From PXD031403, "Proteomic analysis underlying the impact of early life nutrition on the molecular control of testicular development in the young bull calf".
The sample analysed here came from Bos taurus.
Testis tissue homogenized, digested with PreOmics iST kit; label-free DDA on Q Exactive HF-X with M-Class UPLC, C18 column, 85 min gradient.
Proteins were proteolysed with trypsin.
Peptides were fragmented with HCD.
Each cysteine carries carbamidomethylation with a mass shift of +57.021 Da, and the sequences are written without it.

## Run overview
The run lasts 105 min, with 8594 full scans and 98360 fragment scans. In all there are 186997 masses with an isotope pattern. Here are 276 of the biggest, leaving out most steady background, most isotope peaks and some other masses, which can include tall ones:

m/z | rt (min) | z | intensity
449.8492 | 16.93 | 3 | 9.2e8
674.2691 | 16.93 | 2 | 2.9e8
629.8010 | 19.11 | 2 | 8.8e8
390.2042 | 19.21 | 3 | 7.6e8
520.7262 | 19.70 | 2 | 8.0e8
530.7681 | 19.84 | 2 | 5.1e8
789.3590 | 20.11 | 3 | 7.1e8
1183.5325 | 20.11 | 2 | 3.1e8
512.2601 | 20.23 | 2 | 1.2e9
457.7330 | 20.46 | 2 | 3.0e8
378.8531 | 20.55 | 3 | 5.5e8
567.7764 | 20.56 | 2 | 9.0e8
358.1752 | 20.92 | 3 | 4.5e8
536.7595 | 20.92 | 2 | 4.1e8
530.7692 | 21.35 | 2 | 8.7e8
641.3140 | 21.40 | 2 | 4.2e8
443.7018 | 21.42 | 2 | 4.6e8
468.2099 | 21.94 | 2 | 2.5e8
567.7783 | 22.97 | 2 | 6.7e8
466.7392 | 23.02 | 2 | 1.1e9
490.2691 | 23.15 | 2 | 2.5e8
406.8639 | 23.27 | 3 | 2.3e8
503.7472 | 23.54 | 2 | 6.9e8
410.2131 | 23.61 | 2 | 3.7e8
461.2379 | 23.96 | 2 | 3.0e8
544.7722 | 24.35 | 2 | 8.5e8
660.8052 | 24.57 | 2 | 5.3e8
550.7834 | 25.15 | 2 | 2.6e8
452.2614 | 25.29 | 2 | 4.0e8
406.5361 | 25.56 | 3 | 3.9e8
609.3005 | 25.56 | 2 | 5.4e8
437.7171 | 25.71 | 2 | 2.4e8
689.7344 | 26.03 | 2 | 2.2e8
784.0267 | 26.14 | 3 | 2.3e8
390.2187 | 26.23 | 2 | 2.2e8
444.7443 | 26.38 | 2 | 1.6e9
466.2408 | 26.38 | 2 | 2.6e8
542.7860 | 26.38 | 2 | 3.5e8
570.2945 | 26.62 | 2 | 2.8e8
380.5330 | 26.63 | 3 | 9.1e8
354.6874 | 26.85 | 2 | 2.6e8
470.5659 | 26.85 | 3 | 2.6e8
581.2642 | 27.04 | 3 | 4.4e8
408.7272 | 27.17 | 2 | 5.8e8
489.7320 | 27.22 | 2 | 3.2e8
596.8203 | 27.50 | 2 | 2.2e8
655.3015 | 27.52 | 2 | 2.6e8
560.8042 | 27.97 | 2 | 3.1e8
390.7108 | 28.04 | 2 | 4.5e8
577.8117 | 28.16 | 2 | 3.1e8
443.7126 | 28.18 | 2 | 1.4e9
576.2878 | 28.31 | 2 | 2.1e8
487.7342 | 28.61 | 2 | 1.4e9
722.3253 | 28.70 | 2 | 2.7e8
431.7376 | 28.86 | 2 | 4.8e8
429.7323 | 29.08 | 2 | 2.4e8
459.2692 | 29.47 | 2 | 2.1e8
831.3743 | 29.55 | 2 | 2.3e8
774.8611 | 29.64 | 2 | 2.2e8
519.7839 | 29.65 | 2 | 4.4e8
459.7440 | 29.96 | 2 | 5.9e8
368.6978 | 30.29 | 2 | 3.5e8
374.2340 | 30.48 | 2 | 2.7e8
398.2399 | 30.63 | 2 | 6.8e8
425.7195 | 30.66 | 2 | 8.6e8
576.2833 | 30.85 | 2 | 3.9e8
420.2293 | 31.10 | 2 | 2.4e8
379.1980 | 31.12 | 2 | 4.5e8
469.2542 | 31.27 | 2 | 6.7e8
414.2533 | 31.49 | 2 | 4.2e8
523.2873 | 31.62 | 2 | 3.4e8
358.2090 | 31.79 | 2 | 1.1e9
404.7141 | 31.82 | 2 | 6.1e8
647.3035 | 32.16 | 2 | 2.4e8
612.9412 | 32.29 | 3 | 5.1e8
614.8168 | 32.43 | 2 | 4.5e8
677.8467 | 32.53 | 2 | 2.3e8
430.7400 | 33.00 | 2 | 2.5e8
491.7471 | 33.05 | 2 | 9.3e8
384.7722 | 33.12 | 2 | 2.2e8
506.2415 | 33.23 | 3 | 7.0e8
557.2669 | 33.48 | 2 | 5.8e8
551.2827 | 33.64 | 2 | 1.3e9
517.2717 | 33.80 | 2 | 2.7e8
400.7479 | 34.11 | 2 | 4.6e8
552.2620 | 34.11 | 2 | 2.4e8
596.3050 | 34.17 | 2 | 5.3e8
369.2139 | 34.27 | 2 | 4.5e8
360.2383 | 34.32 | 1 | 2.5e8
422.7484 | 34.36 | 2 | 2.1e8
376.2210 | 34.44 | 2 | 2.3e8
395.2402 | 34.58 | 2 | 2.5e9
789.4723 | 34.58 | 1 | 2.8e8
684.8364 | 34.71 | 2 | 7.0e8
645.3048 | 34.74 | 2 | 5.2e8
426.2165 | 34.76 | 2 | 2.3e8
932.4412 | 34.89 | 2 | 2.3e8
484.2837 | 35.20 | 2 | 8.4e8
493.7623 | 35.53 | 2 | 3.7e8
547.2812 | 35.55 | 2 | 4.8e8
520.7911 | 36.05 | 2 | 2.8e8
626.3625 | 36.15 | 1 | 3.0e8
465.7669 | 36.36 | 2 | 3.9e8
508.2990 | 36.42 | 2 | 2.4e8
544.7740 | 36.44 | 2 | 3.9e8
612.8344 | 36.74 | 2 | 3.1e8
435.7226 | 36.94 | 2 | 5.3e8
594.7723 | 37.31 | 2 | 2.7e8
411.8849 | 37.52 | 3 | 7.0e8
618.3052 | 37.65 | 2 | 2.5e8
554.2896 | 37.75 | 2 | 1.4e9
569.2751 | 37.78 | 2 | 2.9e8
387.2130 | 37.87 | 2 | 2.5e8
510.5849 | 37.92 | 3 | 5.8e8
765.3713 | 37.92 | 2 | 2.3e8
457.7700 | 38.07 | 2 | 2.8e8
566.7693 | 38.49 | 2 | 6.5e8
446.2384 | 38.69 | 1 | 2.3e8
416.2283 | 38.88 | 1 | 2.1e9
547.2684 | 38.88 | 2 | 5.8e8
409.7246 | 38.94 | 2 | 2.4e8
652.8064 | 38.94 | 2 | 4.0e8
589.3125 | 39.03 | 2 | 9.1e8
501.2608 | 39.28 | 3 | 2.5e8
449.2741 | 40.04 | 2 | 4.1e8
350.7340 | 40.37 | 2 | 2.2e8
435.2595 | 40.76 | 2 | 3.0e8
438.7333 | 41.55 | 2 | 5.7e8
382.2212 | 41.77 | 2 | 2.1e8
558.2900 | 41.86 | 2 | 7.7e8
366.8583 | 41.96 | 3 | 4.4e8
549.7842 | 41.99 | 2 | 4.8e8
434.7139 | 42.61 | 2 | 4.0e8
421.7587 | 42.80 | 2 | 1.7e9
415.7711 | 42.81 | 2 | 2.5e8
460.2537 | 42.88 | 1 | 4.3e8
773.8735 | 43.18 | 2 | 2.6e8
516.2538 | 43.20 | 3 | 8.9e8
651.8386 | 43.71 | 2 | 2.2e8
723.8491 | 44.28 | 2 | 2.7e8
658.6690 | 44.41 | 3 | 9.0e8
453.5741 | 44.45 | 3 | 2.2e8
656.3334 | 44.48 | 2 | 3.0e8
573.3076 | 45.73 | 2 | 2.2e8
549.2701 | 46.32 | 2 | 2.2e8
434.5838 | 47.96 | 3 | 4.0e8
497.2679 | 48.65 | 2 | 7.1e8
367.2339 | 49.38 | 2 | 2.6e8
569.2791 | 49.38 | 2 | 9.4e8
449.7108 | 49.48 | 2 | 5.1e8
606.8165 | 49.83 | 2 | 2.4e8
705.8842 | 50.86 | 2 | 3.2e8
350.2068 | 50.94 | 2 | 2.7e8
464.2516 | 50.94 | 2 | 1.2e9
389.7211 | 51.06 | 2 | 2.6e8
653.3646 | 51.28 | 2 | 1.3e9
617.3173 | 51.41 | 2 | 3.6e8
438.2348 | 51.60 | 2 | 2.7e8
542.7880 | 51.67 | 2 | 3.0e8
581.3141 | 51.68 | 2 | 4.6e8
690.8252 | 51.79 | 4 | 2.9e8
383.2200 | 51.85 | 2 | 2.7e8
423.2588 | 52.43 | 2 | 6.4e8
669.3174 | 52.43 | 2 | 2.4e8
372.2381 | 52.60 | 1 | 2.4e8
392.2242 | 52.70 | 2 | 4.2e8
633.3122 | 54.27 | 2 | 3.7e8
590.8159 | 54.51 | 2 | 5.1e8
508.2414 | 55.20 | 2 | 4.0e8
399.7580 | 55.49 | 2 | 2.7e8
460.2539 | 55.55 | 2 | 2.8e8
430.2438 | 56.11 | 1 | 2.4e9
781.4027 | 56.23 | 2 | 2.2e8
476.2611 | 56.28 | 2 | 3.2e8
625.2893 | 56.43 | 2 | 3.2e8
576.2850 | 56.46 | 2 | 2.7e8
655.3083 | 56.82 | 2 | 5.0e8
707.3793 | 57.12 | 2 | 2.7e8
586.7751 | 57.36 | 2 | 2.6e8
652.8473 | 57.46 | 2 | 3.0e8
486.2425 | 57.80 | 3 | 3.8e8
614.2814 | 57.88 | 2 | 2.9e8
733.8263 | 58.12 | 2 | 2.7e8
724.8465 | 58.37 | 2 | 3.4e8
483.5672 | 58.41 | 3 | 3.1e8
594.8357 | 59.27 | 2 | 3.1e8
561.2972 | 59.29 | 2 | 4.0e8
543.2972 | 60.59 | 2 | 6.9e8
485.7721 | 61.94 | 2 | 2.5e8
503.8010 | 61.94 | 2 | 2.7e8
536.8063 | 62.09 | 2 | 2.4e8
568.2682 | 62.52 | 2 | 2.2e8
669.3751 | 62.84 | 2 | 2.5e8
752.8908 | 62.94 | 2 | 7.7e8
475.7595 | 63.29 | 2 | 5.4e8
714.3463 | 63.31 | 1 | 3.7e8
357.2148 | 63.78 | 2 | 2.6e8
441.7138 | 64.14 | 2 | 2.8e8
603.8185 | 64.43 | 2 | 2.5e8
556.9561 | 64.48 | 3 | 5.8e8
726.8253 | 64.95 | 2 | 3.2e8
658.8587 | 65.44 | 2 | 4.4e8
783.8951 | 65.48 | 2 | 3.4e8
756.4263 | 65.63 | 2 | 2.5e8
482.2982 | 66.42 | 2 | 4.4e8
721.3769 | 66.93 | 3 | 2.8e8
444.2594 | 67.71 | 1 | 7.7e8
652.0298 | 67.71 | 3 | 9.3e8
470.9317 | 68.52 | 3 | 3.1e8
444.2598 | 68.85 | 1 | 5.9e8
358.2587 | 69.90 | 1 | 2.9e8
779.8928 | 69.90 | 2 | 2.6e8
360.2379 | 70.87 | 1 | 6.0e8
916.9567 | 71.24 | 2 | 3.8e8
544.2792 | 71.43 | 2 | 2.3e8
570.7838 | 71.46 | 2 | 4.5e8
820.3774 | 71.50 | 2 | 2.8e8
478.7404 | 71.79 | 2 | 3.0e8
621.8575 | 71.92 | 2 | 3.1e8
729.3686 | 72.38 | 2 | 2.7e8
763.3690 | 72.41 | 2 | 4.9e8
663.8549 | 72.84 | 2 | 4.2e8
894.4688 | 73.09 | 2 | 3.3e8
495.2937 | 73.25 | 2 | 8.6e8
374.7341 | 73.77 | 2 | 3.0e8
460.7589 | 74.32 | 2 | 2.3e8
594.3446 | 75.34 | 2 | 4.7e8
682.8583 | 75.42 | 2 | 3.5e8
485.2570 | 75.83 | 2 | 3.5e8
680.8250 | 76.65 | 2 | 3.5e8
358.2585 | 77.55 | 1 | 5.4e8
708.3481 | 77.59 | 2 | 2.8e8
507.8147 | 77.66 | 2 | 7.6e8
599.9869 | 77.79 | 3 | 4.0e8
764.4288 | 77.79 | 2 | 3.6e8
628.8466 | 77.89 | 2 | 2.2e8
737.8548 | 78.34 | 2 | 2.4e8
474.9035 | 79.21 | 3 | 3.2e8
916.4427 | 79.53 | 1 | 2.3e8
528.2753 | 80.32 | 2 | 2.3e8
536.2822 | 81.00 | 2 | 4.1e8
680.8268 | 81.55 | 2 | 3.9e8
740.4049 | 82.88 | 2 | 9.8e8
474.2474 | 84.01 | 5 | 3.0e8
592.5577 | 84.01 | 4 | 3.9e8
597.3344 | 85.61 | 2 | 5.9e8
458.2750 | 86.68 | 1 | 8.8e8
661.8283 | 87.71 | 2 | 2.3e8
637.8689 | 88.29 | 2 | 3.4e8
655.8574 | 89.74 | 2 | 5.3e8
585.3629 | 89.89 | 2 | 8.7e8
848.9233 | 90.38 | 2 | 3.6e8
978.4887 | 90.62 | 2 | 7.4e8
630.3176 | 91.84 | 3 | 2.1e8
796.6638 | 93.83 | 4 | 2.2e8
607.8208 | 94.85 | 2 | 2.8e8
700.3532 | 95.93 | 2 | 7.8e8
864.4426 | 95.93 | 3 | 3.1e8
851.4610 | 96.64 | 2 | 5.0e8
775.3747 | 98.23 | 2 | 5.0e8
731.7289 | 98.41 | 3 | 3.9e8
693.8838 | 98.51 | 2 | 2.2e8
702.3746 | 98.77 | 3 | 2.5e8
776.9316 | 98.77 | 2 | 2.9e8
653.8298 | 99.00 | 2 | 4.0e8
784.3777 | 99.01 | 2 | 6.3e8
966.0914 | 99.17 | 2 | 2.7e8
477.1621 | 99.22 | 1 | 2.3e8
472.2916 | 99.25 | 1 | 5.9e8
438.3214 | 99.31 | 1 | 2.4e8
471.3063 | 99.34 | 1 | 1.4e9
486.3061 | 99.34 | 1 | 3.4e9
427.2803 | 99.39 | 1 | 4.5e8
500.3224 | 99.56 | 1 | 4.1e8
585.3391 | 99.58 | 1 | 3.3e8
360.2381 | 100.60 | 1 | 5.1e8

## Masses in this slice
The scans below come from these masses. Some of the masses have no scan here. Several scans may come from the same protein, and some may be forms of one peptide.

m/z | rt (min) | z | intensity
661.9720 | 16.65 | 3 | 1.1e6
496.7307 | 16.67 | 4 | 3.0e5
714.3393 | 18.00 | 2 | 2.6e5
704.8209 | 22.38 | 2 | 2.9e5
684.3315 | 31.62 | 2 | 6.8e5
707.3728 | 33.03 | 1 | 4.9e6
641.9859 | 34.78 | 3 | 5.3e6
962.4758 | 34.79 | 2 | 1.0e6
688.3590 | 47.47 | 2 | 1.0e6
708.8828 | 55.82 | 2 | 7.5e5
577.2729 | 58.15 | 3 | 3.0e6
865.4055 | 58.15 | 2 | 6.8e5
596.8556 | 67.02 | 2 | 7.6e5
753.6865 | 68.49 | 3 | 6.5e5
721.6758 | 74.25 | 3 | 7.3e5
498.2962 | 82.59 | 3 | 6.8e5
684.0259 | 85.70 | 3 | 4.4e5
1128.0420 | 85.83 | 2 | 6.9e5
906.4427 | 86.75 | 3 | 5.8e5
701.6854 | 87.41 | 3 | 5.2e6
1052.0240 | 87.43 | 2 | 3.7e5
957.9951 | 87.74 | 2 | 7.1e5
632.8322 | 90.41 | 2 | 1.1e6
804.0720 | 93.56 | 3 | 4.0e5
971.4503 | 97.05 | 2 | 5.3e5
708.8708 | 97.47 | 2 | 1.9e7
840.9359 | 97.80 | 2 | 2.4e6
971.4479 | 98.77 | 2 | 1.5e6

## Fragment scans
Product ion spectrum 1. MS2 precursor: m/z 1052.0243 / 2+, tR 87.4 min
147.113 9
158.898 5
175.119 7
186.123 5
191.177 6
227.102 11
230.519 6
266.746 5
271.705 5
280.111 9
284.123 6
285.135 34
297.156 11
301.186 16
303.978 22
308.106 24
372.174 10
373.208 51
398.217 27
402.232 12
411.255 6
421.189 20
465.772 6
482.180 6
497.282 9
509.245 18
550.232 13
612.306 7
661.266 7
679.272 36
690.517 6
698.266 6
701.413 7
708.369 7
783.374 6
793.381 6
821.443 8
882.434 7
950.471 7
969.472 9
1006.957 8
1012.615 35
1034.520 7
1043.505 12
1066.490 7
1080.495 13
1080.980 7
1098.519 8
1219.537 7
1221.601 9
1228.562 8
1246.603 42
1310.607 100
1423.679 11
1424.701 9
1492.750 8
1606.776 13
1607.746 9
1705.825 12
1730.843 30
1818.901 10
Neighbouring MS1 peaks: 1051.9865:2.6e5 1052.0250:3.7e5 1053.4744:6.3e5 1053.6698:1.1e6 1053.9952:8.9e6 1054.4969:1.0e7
Best candidate: FHLVDGNVSGEFTDLVPEK (high)
Protein: Activator of 90 kDa heat shock protein ATPase homolog 1 (AHSA1, Q3T0G3)
Assigned peaks: 147.113 y1; 285.135 b2; 373.208 y3; 398.217 b3; 497.282 b4; 612.306 b5; 783.374 b7; 882.434 b8; 969.472 b9; 1043.505 precursor-NH3^2; 1221.601 y11; 1606.776 y15; 1705.825 y16; 1730.843 b16; 1818.901 y17
Likely also present: CFIEEIPDETM[Oxidation]VIGNYR/2 at m/z 1051.48, with 175.119 y1; 308.106 b2; 421.189 b3; 509.245 y4; 550.232 b4; 679.272 b5; 1098.519 y9; 1310.607 y11; 1423.679 y12

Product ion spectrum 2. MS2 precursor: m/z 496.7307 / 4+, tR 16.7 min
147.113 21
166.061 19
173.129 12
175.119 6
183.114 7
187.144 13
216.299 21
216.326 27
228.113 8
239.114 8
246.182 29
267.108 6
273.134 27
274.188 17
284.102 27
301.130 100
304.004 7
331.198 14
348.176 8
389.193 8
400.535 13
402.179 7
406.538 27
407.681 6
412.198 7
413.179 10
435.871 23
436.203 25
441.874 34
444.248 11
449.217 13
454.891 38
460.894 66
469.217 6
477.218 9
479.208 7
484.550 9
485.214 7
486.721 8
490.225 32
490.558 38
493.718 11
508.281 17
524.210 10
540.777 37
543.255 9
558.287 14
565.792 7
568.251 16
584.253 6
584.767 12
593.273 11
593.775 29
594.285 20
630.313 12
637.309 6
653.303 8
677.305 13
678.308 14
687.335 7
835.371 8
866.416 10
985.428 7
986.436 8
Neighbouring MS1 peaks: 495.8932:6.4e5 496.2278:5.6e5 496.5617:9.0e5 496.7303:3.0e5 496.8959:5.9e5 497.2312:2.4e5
Best candidate: HEEQSNEDTRVAEQPSK (fairly high)
Protein: TP53-binding protein 1 (TP53BP1, E1BDS6)
Assigned peaks: 147.113 y1; 239.114 a2; 267.108 b2; 331.198 y3; 508.281 y9^2; 524.210 b4; 565.792 y10^2; 584.253 b15^3; 630.313 y11^2; 687.335 y12^2

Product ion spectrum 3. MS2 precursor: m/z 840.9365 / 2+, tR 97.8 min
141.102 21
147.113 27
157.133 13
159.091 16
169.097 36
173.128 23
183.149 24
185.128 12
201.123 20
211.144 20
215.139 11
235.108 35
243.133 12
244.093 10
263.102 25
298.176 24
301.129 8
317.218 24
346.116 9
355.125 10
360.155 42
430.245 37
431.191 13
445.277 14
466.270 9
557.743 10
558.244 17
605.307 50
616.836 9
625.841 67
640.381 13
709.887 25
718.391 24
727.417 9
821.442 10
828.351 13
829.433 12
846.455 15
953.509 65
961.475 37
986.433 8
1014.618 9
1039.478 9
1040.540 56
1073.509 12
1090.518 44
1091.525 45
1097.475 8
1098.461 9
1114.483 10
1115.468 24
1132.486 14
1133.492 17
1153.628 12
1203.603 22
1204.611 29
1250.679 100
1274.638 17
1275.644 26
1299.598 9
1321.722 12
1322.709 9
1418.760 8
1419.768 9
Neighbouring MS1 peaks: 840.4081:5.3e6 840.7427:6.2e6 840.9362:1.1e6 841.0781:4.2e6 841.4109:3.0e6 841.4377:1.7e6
Best candidate: DFPAPLSPESPLPWK (high)
Protein: Protein phosphatase 1F (PPM1F, E1BF95)
Assigned peaks: 141.102 PA-CO internal; 147.113 y1; 159.091 imm W; 169.097 PA internal; 173.128 LS-CO internal; 183.149 PL-CO internal; 201.123 LS internal; 211.144 PL internal; 235.108 a2; 263.102 b2; 298.176 PLS internal; 360.155 b3; 430.245 y3; 431.191 b4; 616.836 y11-H2O^2; 625.841 y11^2; 640.381 y5; 709.887 y13^2; 727.417 y6; 953.509 y8; 1040.540 y9; 1153.628 y10; 1250.679 y11; 1321.722 y12; 1418.760 y13; 1419.768 y13 13C

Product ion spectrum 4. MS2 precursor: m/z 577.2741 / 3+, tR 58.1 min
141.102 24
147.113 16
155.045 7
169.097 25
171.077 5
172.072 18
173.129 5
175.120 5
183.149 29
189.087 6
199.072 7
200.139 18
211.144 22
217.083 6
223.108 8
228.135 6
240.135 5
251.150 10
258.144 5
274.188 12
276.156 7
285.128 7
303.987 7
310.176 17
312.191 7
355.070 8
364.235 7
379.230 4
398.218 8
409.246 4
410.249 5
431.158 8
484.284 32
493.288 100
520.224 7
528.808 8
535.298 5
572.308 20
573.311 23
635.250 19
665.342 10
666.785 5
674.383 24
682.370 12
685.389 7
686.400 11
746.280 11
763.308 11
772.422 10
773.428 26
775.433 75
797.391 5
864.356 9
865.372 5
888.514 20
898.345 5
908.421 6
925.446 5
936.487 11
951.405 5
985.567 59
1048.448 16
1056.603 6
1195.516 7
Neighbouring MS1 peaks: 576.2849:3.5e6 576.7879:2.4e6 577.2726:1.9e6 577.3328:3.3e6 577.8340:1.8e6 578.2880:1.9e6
Best candidate: GNLLHFPSTQDDEEK (high)
Protein: TP53-binding protein 1 (TP53BP1, E1BDS6)
Assigned peaks: 147.113 y1; 155.045 b2-NH3; 172.072 b2; 258.144 y2-H2O; 276.156 y2; 520.224 y4; 535.298 b5; 635.250 y5; 665.342 b6-NH3; 666.785 y11^2; 682.370 b6; 746.280 y6-NH3; 763.308 y6; 864.356 y7; 951.405 y8; 1048.448 y9; 1195.516 y10
Likely also present: ESYSIYVYK/2 at m/z 576.28, with 217.083 b2; 310.176 y2; 409.246 y3; 572.308 y4; 685.389 y5; 772.422 y6

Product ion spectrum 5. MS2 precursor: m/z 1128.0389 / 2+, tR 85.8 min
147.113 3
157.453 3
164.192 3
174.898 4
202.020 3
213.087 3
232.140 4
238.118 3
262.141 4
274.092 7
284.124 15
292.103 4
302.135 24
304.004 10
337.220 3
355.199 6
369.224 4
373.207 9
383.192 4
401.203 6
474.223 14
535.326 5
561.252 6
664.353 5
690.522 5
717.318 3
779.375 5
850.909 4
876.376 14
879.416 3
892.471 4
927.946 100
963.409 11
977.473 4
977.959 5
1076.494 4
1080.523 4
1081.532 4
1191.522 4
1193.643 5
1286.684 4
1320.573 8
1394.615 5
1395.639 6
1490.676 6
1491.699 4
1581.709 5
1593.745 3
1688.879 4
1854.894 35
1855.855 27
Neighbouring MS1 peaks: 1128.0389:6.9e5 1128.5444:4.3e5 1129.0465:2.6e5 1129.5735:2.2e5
Best candidate: ETAVPGPLGIEDISPSMSPDDK (high)
Protein: TP53-binding protein 1 (TP53BP1, E1BDS6)
Assigned peaks: 147.113 y1; 213.087 b2-H2O; 262.141 y2; 284.124 b3-H2O; 302.135 b3; 373.207 a4; 383.192 b4-H2O; 401.203 b4; 474.223 y4; 535.326 PGPLGI internal; 561.252 y5; 717.318 y13^2; 850.909 y16^2; 876.376 y8; 879.416 y17^2; 927.946 y18^2; 963.409 y9; 977.473 y19^2; 1076.494 y10; 1191.522 y11; 1320.573 y12; 1490.676 y14; 1854.894 y18

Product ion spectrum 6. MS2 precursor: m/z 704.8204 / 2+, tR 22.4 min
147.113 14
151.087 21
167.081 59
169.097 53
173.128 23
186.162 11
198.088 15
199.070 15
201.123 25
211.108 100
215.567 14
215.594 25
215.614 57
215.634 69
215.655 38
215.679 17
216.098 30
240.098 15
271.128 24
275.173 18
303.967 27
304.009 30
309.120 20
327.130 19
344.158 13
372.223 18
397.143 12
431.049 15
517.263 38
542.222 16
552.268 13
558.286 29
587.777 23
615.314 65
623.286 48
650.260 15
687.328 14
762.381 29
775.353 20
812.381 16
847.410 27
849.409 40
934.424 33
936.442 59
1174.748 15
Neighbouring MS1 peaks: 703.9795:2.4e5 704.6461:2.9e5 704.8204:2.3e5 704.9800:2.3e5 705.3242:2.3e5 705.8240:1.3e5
Best candidate: ESQQSSFGPGEQK (high)
Protein: ALF transcription elongation factor 4 (AFF4, E1BCF6)
Assigned peaks: 147.113 y1; 199.070 b2-H2O; 275.173 y2; 327.130 b3-H2O; 344.158 SQQ internal; 542.222 b5-H2O; 558.286 y5; 587.777 y11-H2O^2; 615.314 y6; 762.381 y7; 849.409 y8; 936.442 y9

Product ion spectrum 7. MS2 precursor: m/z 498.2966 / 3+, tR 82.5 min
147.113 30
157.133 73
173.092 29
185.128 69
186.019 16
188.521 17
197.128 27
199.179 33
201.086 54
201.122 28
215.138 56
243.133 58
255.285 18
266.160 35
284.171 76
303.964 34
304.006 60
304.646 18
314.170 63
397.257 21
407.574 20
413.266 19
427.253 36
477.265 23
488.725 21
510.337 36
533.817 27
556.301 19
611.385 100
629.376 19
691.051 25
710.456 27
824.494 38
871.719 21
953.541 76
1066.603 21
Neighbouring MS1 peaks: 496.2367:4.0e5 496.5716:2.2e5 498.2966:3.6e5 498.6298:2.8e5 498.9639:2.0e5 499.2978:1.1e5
Best candidate: IAELLENVTLIHK (high)
Protein: Ubiquitin carboxyl-terminal hydrolase 10 (USP10, A5PJS6)
Assigned peaks: 147.113 y1; 157.133 a2; 173.092 AE-CO internal; 185.128 b2; 197.128 TL-H2O internal; 201.086 AE internal; 201.122 VT internal; 215.138 TL internal; 243.133 EL internal; 266.160 y2-H2O; 284.171 y2; 314.170 b3; 397.257 y3; 427.253 b4; 510.337 y4; 533.817 y9^2; 611.385 y5; 710.456 y6; 824.494 y7; 953.541 y8

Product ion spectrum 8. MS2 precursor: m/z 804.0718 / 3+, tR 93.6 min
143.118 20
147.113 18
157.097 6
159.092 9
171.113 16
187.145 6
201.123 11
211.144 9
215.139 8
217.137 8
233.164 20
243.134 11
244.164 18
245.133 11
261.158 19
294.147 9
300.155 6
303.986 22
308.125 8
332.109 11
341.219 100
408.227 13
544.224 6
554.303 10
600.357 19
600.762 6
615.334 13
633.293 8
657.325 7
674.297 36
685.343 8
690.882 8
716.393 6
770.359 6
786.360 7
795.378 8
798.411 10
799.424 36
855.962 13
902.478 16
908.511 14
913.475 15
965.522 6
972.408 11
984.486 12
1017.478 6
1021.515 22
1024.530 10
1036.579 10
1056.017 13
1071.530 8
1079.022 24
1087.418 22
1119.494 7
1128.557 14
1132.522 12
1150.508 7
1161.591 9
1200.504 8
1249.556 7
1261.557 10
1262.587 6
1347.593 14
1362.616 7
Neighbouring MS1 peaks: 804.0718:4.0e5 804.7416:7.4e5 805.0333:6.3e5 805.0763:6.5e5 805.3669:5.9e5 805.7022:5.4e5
Best candidate: GLEPERIIGATDSSGELMFLM[Oxidation]K (high)
Protein: Chromobox 1 (CBX1, G5E6N7)
Assigned peaks: 143.118 a2; 147.113 y1; 171.113 b2; 294.147 y2; 300.155 b3; 554.303 y4; 685.343 y5; 798.411 y6; 908.511 b8; 984.486 y8; 1036.579 b10; 1056.017 y19^2; 1071.530 y9

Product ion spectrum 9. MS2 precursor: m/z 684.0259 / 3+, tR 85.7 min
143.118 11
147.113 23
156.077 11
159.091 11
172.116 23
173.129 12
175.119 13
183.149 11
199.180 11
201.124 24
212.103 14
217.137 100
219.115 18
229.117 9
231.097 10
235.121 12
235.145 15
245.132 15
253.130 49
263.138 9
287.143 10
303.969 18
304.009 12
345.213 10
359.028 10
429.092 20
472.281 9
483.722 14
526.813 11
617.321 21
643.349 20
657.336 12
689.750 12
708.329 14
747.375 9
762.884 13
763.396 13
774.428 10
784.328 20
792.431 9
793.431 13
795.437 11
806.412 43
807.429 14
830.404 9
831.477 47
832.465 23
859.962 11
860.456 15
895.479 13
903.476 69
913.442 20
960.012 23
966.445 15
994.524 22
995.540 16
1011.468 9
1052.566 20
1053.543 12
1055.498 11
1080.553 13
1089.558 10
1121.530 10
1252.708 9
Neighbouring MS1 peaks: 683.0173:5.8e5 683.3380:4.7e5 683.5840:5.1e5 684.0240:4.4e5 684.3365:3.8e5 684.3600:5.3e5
Best candidate: MLSESLHHGLDDIQTLIK (fairly high)
Protein: tRNA (guanine(27)-N(2))-dimethyltransferase (TRMT1L, A5D7S3)
Assigned peaks: 147.113 y1; 217.137 a2; 245.132 b2; 795.437 y14^2; 830.404 b15-H2O^2; 859.962 y15^2; 903.476 y16^2; 960.012 y17^2; 1252.708 y11

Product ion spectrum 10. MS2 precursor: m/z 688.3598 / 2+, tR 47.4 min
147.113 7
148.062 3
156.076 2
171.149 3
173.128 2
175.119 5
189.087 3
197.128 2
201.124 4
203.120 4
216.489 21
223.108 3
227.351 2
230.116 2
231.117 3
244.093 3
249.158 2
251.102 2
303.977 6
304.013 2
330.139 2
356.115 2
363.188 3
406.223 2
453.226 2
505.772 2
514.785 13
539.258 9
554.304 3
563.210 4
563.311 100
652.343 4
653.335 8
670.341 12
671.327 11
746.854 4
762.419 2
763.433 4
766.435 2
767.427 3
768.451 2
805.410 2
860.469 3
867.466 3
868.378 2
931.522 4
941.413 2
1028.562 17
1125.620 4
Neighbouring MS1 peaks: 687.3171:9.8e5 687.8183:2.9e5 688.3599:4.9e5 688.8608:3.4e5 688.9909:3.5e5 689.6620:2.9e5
Best candidate: YSPPATSPLVSEK (high)
Protein: Ubiquitin carboxyl-terminal hydrolase 10 (USP10, A5PJS6)
Assigned peaks: 147.113 y1; 189.087 TS internal; 223.108 a2; 251.102 b2; 363.188 y3; 514.785 y10^2; 554.304 y11-H2O^2; 563.311 y11^2; 860.469 y8; 1028.562 y10; 1125.620 y11

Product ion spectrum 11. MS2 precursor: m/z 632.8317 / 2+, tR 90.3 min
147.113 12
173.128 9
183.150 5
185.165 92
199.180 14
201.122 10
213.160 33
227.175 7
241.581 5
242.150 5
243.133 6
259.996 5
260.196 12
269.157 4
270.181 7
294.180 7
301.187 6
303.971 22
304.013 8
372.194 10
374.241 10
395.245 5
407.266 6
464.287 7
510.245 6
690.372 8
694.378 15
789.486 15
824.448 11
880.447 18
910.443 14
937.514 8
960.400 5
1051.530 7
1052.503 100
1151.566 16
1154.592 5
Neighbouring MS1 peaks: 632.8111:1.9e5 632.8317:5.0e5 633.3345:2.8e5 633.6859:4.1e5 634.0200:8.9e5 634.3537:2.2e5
Best candidate: IVGDWTEGLFK (high)
Protein: NADPH oxidase 2 (CYBB, O46522)
Assigned peaks: 147.113 y1; 185.165 a2; 213.160 b2; 270.181 b3; 294.180 y2; 407.266 y3; 464.287 y4; 694.378 y6; 880.447 y7; 1052.503 y9; 1151.566 y10

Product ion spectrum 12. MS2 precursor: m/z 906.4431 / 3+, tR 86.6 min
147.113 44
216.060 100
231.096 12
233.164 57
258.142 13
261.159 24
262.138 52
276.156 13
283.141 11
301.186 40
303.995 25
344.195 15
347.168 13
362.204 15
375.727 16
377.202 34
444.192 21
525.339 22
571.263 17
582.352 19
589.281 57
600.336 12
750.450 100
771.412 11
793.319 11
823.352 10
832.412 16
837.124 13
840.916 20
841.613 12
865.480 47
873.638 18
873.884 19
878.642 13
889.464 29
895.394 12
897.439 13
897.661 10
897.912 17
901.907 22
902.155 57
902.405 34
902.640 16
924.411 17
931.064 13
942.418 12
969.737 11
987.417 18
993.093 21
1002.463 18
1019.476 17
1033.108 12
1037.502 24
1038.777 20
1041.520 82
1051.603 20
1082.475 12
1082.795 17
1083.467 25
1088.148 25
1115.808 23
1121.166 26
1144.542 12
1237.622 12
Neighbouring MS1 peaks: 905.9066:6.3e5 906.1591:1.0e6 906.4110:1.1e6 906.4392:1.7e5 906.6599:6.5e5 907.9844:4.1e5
Best candidate: TEFTQGM[Oxidation]ILPTMNGESVDPAGPPALK (fairly high)
Protein: Activator of 90 kDa heat shock protein ATPase homolog 1 (AHSA1, Q3T0G3)
Assigned peaks: 147.113 y1; 231.096 b2; 375.727 y8^2; 444.192 PTMN internal; 525.339 y5; 582.352 y6; 750.450 y8; 793.319 b7-H2O; 832.412 y17-NH3^2; 840.916 y17^2; 865.480 y9; 924.411 b8; 1019.476 b9-H2O; 1037.502 b9; 1237.622 y13

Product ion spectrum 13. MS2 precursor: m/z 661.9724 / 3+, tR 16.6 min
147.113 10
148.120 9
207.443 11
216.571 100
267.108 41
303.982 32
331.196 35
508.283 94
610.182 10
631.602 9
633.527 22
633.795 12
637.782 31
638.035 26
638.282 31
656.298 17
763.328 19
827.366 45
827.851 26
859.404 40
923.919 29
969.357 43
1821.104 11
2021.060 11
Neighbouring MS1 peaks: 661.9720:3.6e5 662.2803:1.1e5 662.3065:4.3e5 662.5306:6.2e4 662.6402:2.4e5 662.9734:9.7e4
Same neutral mass as scan 2, at another charge and at about the same time. Shared peaks include scan 2's b2, y1, y3 and y9^2.
Best candidate: HEEQSNEDTRVAEQPSK (fairly high)
Protein: TP53-binding protein 1 (TP53BP1, E1BDS6)
Assigned peaks: 147.113 y1; 267.108 b2; 331.196 y3; 508.283 y9^2; 656.298 precursor-NH3^3; 763.328 b13^2; 827.366 b14^2; 859.404 y15^2; 923.919 y16^2; 969.357 b8

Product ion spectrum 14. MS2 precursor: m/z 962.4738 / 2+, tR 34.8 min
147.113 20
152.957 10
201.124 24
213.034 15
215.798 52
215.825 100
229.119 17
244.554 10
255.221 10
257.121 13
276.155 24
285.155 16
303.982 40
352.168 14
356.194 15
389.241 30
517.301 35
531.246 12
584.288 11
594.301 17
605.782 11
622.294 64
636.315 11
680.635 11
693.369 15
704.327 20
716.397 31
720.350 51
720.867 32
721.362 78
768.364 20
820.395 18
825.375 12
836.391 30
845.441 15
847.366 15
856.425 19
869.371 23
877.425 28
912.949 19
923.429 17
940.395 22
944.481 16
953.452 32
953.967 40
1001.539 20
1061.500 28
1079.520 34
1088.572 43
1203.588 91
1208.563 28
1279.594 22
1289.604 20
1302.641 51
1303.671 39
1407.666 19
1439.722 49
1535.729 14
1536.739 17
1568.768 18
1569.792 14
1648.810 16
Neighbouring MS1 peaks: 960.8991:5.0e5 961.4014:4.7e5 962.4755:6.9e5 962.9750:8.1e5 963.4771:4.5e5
Best candidate: VANAEHVDSGVEAQQLEK (high)
Protein: TP53-binding protein 1 (TP53BP1, E1BDS6)
Assigned peaks: 147.113 y1; 201.124 VE-CO internal; 229.119 VE internal; 276.155 y2; 285.155 b3; 356.194 b4; 389.241 y3; 517.301 y4; 531.246 b11-H2O^2; 594.301 a6; 622.294 b6; 693.369 a7; 704.327 b14^2; 716.397 y6; 720.350 y13^2; 721.362 b7; 768.364 b15^2; 820.395 y15^2; 836.391 b8; 845.441 y7; 877.425 y16^2; 912.949 y17^2; 923.429 b9; 953.452 precursor-H2O^2; 953.967 precursor-NH3^2; 1001.539 y9; 1061.500 b11-H2O; 1079.520 b11; 1088.572 y10; 1203.588 y11; 1208.563 b12; 1279.594 b13; 1302.641 y12; 1407.666 b14; 1439.722 y13; 1535.729 b15; 1536.739 b15 13C; 1568.768 y14; 1648.810 b16

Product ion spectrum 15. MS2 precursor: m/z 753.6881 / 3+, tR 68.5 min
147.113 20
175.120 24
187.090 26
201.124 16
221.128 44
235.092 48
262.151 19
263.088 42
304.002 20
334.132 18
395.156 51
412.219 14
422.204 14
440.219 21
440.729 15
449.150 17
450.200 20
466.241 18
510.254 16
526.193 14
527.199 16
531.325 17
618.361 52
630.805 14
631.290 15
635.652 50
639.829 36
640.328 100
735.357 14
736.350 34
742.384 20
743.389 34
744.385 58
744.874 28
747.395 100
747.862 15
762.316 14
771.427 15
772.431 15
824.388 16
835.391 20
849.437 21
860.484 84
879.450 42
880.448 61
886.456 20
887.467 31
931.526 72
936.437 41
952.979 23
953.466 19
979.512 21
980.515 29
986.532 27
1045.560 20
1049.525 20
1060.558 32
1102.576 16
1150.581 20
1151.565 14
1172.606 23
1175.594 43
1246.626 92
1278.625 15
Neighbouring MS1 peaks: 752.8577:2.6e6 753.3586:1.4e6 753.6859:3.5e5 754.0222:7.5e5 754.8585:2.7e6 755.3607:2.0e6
Best candidate: QM[Oxidation]NM[Oxidation]SPPPGNAGPVIMSIEEK (fairly high)
Protein: Polyadenylate-binding protein 2 (PABPN1, Q28165)
Assigned peaks: 147.113 y1; 466.241 y8-NH3^2; 736.350 y6; 849.437 y7; 1045.560 y9; 1102.576 y10

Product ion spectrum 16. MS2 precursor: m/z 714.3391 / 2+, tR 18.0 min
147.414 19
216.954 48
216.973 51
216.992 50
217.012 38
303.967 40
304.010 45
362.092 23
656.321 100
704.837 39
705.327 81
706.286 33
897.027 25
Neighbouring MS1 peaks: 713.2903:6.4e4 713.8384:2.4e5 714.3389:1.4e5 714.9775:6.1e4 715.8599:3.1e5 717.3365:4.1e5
Best candidate: no peptide assigned

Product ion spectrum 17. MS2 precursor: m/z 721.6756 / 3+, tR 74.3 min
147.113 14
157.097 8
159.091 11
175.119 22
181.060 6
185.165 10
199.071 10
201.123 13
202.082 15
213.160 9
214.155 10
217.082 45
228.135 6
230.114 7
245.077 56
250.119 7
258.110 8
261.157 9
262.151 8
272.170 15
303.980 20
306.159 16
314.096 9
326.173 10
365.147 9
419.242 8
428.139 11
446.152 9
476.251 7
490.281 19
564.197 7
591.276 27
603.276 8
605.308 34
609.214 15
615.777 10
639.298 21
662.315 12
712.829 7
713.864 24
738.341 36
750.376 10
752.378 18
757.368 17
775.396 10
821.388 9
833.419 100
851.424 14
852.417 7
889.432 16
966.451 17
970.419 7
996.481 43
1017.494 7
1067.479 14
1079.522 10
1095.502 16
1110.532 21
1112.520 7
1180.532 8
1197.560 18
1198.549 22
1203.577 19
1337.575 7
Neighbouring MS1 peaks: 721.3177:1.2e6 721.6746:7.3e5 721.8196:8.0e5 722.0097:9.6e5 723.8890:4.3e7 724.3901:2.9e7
Best candidate: SPEPEVLSTQEDLFDQSNK (fairly high); else SEPPEVLSTQEDLFDQSNK (very low)
These differ by one swap of neighbours.
Protein: TP53-binding protein 1 (TP53BP1, E1BDS6)
Assigned peaks (top candidate): 147.113 y1; 157.097 a2; 230.114 y4-NH3^2; 261.157 y2; 326.173 PEV internal; 476.251 y4; 591.276 y5; 603.276 y10-H2O^2; 639.298 b6; 738.341 y6; 752.378 b7; 833.419 y7-H2O; 851.424 y7; 966.451 y8; 1095.502 y9; 1180.532 b11-NH3; 1197.560 b11
Likely also present: DESNYLDDALMR/2 at m/z 721.32, with 175.119 y1; 245.077 b2; 306.159 y2; 419.242 y3; 446.152 b4; 490.281 y4; 605.308 y5; 609.214 b5; 996.481 y8

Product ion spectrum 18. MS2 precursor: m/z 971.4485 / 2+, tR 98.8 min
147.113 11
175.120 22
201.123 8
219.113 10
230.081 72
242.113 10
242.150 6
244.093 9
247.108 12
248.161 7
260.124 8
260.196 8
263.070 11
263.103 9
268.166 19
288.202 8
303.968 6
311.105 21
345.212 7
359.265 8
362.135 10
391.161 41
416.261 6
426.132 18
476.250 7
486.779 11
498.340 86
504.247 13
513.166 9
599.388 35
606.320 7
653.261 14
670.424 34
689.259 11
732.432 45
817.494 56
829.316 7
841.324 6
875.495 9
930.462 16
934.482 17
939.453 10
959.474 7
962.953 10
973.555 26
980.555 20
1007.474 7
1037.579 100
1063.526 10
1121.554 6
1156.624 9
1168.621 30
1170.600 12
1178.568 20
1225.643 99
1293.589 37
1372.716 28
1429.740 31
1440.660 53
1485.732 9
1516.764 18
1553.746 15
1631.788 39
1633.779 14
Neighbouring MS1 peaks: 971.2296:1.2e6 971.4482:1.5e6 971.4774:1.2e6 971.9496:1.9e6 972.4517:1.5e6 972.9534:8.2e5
Best candidate: YM[Oxidation]DSGFGMGYFATPLIR (high)
Protein: Primary amine oxidase, liver isozyme (Q29437)
Assigned peaks: 175.120 y1; 219.113 FA internal; 247.108 b2-CH4SO; 263.070 M[Oxidation]D internal; 288.202 y2; 311.105 b2; 362.135 b3-CH4SO; 426.132 b3; 498.340 y4; 513.166 b4; 599.388 y5; 653.261 b6-CH4SO; 670.424 y6; 817.494 y7; 841.324 b8-CH4SO; 939.453 precursor-CH4SO^2; 980.555 y8; 1037.579 y9; 1168.621 y10; 1225.643 y11; 1372.716 y12; 1429.740 y13; 1516.764 y14; 1631.788 y15

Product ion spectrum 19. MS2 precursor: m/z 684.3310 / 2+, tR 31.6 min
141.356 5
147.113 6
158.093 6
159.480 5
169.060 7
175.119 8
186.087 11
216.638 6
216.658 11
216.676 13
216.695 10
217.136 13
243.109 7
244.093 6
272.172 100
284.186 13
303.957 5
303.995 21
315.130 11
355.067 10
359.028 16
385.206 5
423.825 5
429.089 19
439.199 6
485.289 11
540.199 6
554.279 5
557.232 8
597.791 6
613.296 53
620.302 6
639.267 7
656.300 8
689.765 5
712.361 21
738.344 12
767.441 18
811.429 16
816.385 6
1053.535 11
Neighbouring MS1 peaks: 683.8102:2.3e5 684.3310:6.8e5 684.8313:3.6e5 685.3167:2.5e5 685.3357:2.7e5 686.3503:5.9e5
Best candidate: NAENQVVPEDPR (high)
Protein: Kinase D-interacting substrate of 220 kDa (KIDINS220, A0A3Q1M127)
Assigned peaks: 158.093 a2; 169.060 b2-NH3; 175.119 y1; 186.087 b2; 243.109 NQ internal; 244.093 EN internal; 272.172 y2; 315.130 b3; 540.199 b5-NH3; 557.232 b5; 613.296 y5; 639.267 b6-NH3; 656.300 b6; 712.361 y6; 738.344 b7-NH3; 811.429 y7; 1053.535 y9

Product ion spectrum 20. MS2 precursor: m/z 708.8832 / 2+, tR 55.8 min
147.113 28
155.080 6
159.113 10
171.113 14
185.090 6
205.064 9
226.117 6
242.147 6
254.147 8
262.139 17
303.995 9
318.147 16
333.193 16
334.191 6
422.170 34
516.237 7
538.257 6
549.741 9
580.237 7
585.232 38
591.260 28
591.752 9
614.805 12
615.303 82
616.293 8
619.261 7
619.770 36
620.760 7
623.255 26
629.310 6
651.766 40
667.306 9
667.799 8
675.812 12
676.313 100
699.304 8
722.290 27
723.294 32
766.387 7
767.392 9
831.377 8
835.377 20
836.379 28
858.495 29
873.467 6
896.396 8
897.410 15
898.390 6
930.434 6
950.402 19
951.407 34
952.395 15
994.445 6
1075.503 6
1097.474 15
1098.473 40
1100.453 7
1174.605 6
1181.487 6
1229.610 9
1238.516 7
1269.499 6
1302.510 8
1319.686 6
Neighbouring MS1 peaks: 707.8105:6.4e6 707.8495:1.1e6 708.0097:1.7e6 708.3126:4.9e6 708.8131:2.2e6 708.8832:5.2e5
Best candidate: no peptide assigned

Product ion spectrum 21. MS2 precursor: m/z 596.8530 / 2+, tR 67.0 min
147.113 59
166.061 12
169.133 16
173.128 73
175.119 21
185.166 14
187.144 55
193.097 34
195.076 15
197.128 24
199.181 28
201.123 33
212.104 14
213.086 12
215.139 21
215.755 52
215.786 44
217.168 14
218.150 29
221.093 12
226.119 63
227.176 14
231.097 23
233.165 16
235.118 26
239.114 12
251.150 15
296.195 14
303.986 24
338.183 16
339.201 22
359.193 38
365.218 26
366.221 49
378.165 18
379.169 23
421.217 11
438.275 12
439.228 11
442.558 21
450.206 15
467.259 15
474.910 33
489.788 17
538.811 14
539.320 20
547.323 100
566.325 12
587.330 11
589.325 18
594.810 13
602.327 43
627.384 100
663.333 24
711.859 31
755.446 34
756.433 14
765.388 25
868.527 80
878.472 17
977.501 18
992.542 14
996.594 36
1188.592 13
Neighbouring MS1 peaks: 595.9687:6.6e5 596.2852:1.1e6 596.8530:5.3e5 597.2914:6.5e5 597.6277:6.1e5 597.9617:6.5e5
Best candidate: VPQLQPEILR (fairly high)
Protein: ADAMTS like 4 (ADAMTSL4, F1MXR3)
Assigned peaks: 169.133 a2; 175.119 y1; 197.128 b2; 339.201 PQL internal; 438.275 b4; 467.259 PQLQ internal; 489.788 y8-H2O^2; 538.811 y9-NH3^2; 547.323 y9^2; 566.325 b5; 627.384 y5; 755.446 y6; 868.527 y7; 996.594 y8

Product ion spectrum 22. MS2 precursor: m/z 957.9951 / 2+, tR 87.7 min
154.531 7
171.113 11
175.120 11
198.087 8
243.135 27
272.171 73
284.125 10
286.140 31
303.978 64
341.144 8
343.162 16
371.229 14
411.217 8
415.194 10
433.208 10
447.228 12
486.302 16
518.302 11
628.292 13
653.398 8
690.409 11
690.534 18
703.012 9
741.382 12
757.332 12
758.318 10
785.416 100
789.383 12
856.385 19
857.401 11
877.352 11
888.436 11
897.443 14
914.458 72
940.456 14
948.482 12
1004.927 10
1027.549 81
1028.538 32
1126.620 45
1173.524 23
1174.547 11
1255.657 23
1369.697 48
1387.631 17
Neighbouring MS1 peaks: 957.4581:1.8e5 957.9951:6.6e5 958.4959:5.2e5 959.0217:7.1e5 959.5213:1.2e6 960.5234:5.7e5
Best candidate: IEFGVNEVIEPSDTLPR (high)
Protein: Ubiquitin carboxyl-terminal hydrolase 10 (USP10, A5PJS6)
Assigned peaks: 175.120 y1; 243.135 b2; 272.171 y2; 343.162 VNE internal; 433.208 EFGV internal; 447.228 b4; 486.302 y4; 785.416 y7; 789.383 b7; 888.436 b8; 897.443 y8-NH3; 914.458 y8; 1027.549 y9; 1126.620 y10; 1255.657 y11; 1369.697 y12

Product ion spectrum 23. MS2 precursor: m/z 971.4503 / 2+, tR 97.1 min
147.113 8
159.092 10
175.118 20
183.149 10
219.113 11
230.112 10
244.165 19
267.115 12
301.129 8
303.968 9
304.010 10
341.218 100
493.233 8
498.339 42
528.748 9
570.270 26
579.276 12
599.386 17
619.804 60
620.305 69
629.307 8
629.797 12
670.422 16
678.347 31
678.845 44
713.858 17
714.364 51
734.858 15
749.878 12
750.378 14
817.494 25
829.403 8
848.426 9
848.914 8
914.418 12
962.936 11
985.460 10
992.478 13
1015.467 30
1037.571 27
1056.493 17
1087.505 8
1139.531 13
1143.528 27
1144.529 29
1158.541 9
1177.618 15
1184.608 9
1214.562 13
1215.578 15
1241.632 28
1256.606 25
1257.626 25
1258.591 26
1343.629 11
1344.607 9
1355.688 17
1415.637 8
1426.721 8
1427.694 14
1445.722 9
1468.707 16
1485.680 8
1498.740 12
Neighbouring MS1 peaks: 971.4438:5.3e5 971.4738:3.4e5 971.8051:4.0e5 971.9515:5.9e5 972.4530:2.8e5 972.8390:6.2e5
Same precursor as scan 18, but 2 min earlier. A modification may sit on another residue here, which would move the fragments between the two sites. The peaks in common include that scan's y1, y4, y5, y6, y7 and y9.
Best candidate: YMDSGFGM[Oxidation]GYFATPLIR (high)
Protein: Primary amine oxidase, liver isozyme (Q29437)
Assigned peaks: 175.118 y1; 267.115 a2; 498.339 y4; 599.386 y5; 670.422 y6; 714.364 y13-H2O^2; 817.494 y7; 962.936 precursor-NH3^2; 1037.571 y9; 1184.608 y10; 1241.632 y11; 1445.722 y13

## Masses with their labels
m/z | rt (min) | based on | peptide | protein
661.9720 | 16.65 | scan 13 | HEEQSNEDTRVAEQPSK | TP53BP1
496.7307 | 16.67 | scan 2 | HEEQSNEDTRVAEQPSK | TP53BP1
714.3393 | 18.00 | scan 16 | not assigned | -
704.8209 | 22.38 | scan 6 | ESQQSSFGPGEQK | AFF4
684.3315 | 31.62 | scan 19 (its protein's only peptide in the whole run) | NAENQVVPEDPR | KIDINS220 (rests on one peptide)
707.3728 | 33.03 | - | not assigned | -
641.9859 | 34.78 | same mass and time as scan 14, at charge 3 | VANAEHVDSGVEAQQLEK | TP53BP1
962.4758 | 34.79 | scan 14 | VANAEHVDSGVEAQQLEK | TP53BP1
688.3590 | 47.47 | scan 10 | YSPPATSPLVSEK | USP10
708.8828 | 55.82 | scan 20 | not assigned | -
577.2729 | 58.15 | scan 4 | GNLLHFPSTQDDEEK | TP53BP1
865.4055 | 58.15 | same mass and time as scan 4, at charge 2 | GNLLHFPSTQDDEEK | TP53BP1
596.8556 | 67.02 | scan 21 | VPQLQPEILR | ADAMTSL4
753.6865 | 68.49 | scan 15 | QM[Oxidation]NM[Oxidation]SPPPGNAGPVIMSIEEK | PABPN1
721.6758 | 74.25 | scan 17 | SPEPEVLSTQEDLFDQSNK | TP53BP1
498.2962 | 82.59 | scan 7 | IAELLENVTLIHK | USP10
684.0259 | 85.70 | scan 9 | MLSESLHHGLDDIQTLIK | TRMT1L
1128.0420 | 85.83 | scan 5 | ETAVPGPLGIEDISPSMSPDDK | TP53BP1
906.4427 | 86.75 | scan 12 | TEFTQGM[Oxidation]ILPTMNGESVDPAGPPALK | AHSA1
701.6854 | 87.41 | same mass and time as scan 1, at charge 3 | FHLVDGNVSGEFTDLVPEK | AHSA1
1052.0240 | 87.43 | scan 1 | FHLVDGNVSGEFTDLVPEK | AHSA1
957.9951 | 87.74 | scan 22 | IEFGVNEVIEPSDTLPR | USP10
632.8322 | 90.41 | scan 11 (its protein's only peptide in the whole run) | IVGDWTEGLFK | CYBB (rests on one peptide)
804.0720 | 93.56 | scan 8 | GLEPERIIGATDSSGELMFLM[Oxidation]K | CBX1
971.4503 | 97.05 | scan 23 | YMDSGFGM[Oxidation]GYFATPLIR | Primary amine oxidase, liver isozyme (Q29437)
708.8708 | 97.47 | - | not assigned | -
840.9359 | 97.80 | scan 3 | DFPAPLSPESPLPWK | PPM1F
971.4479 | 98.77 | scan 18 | YM[Oxidation]DSGFGMGYFATPLIR | Primary amine oxidase, liver isozyme (Q29437)

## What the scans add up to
- Scans 1 and 12: 2 peptides of Activator of 90 kDa heat shock protein ATPase homolog 1 (AHSA1, Q3T0G3). These scans cover residues 157-182 and 250-268 of its 338 residues.
- Scans 2, 4, 5, 13, 14 and 17: 5 peptides of TP53-binding protein 1 (TP53BP1, E1BDS6). These scans cover residues 224-240, 289-307, 863-880, 1054-1068 and 1407-1428 of its 1966 residues.
- Scans 7, 10 and 22: 3 peptides of Ubiquitin carboxyl-terminal hydrolase 10 (USP10, A5PJS6). These scans cover residues 57-73, 366-378 and 398-410 of its 800 residues.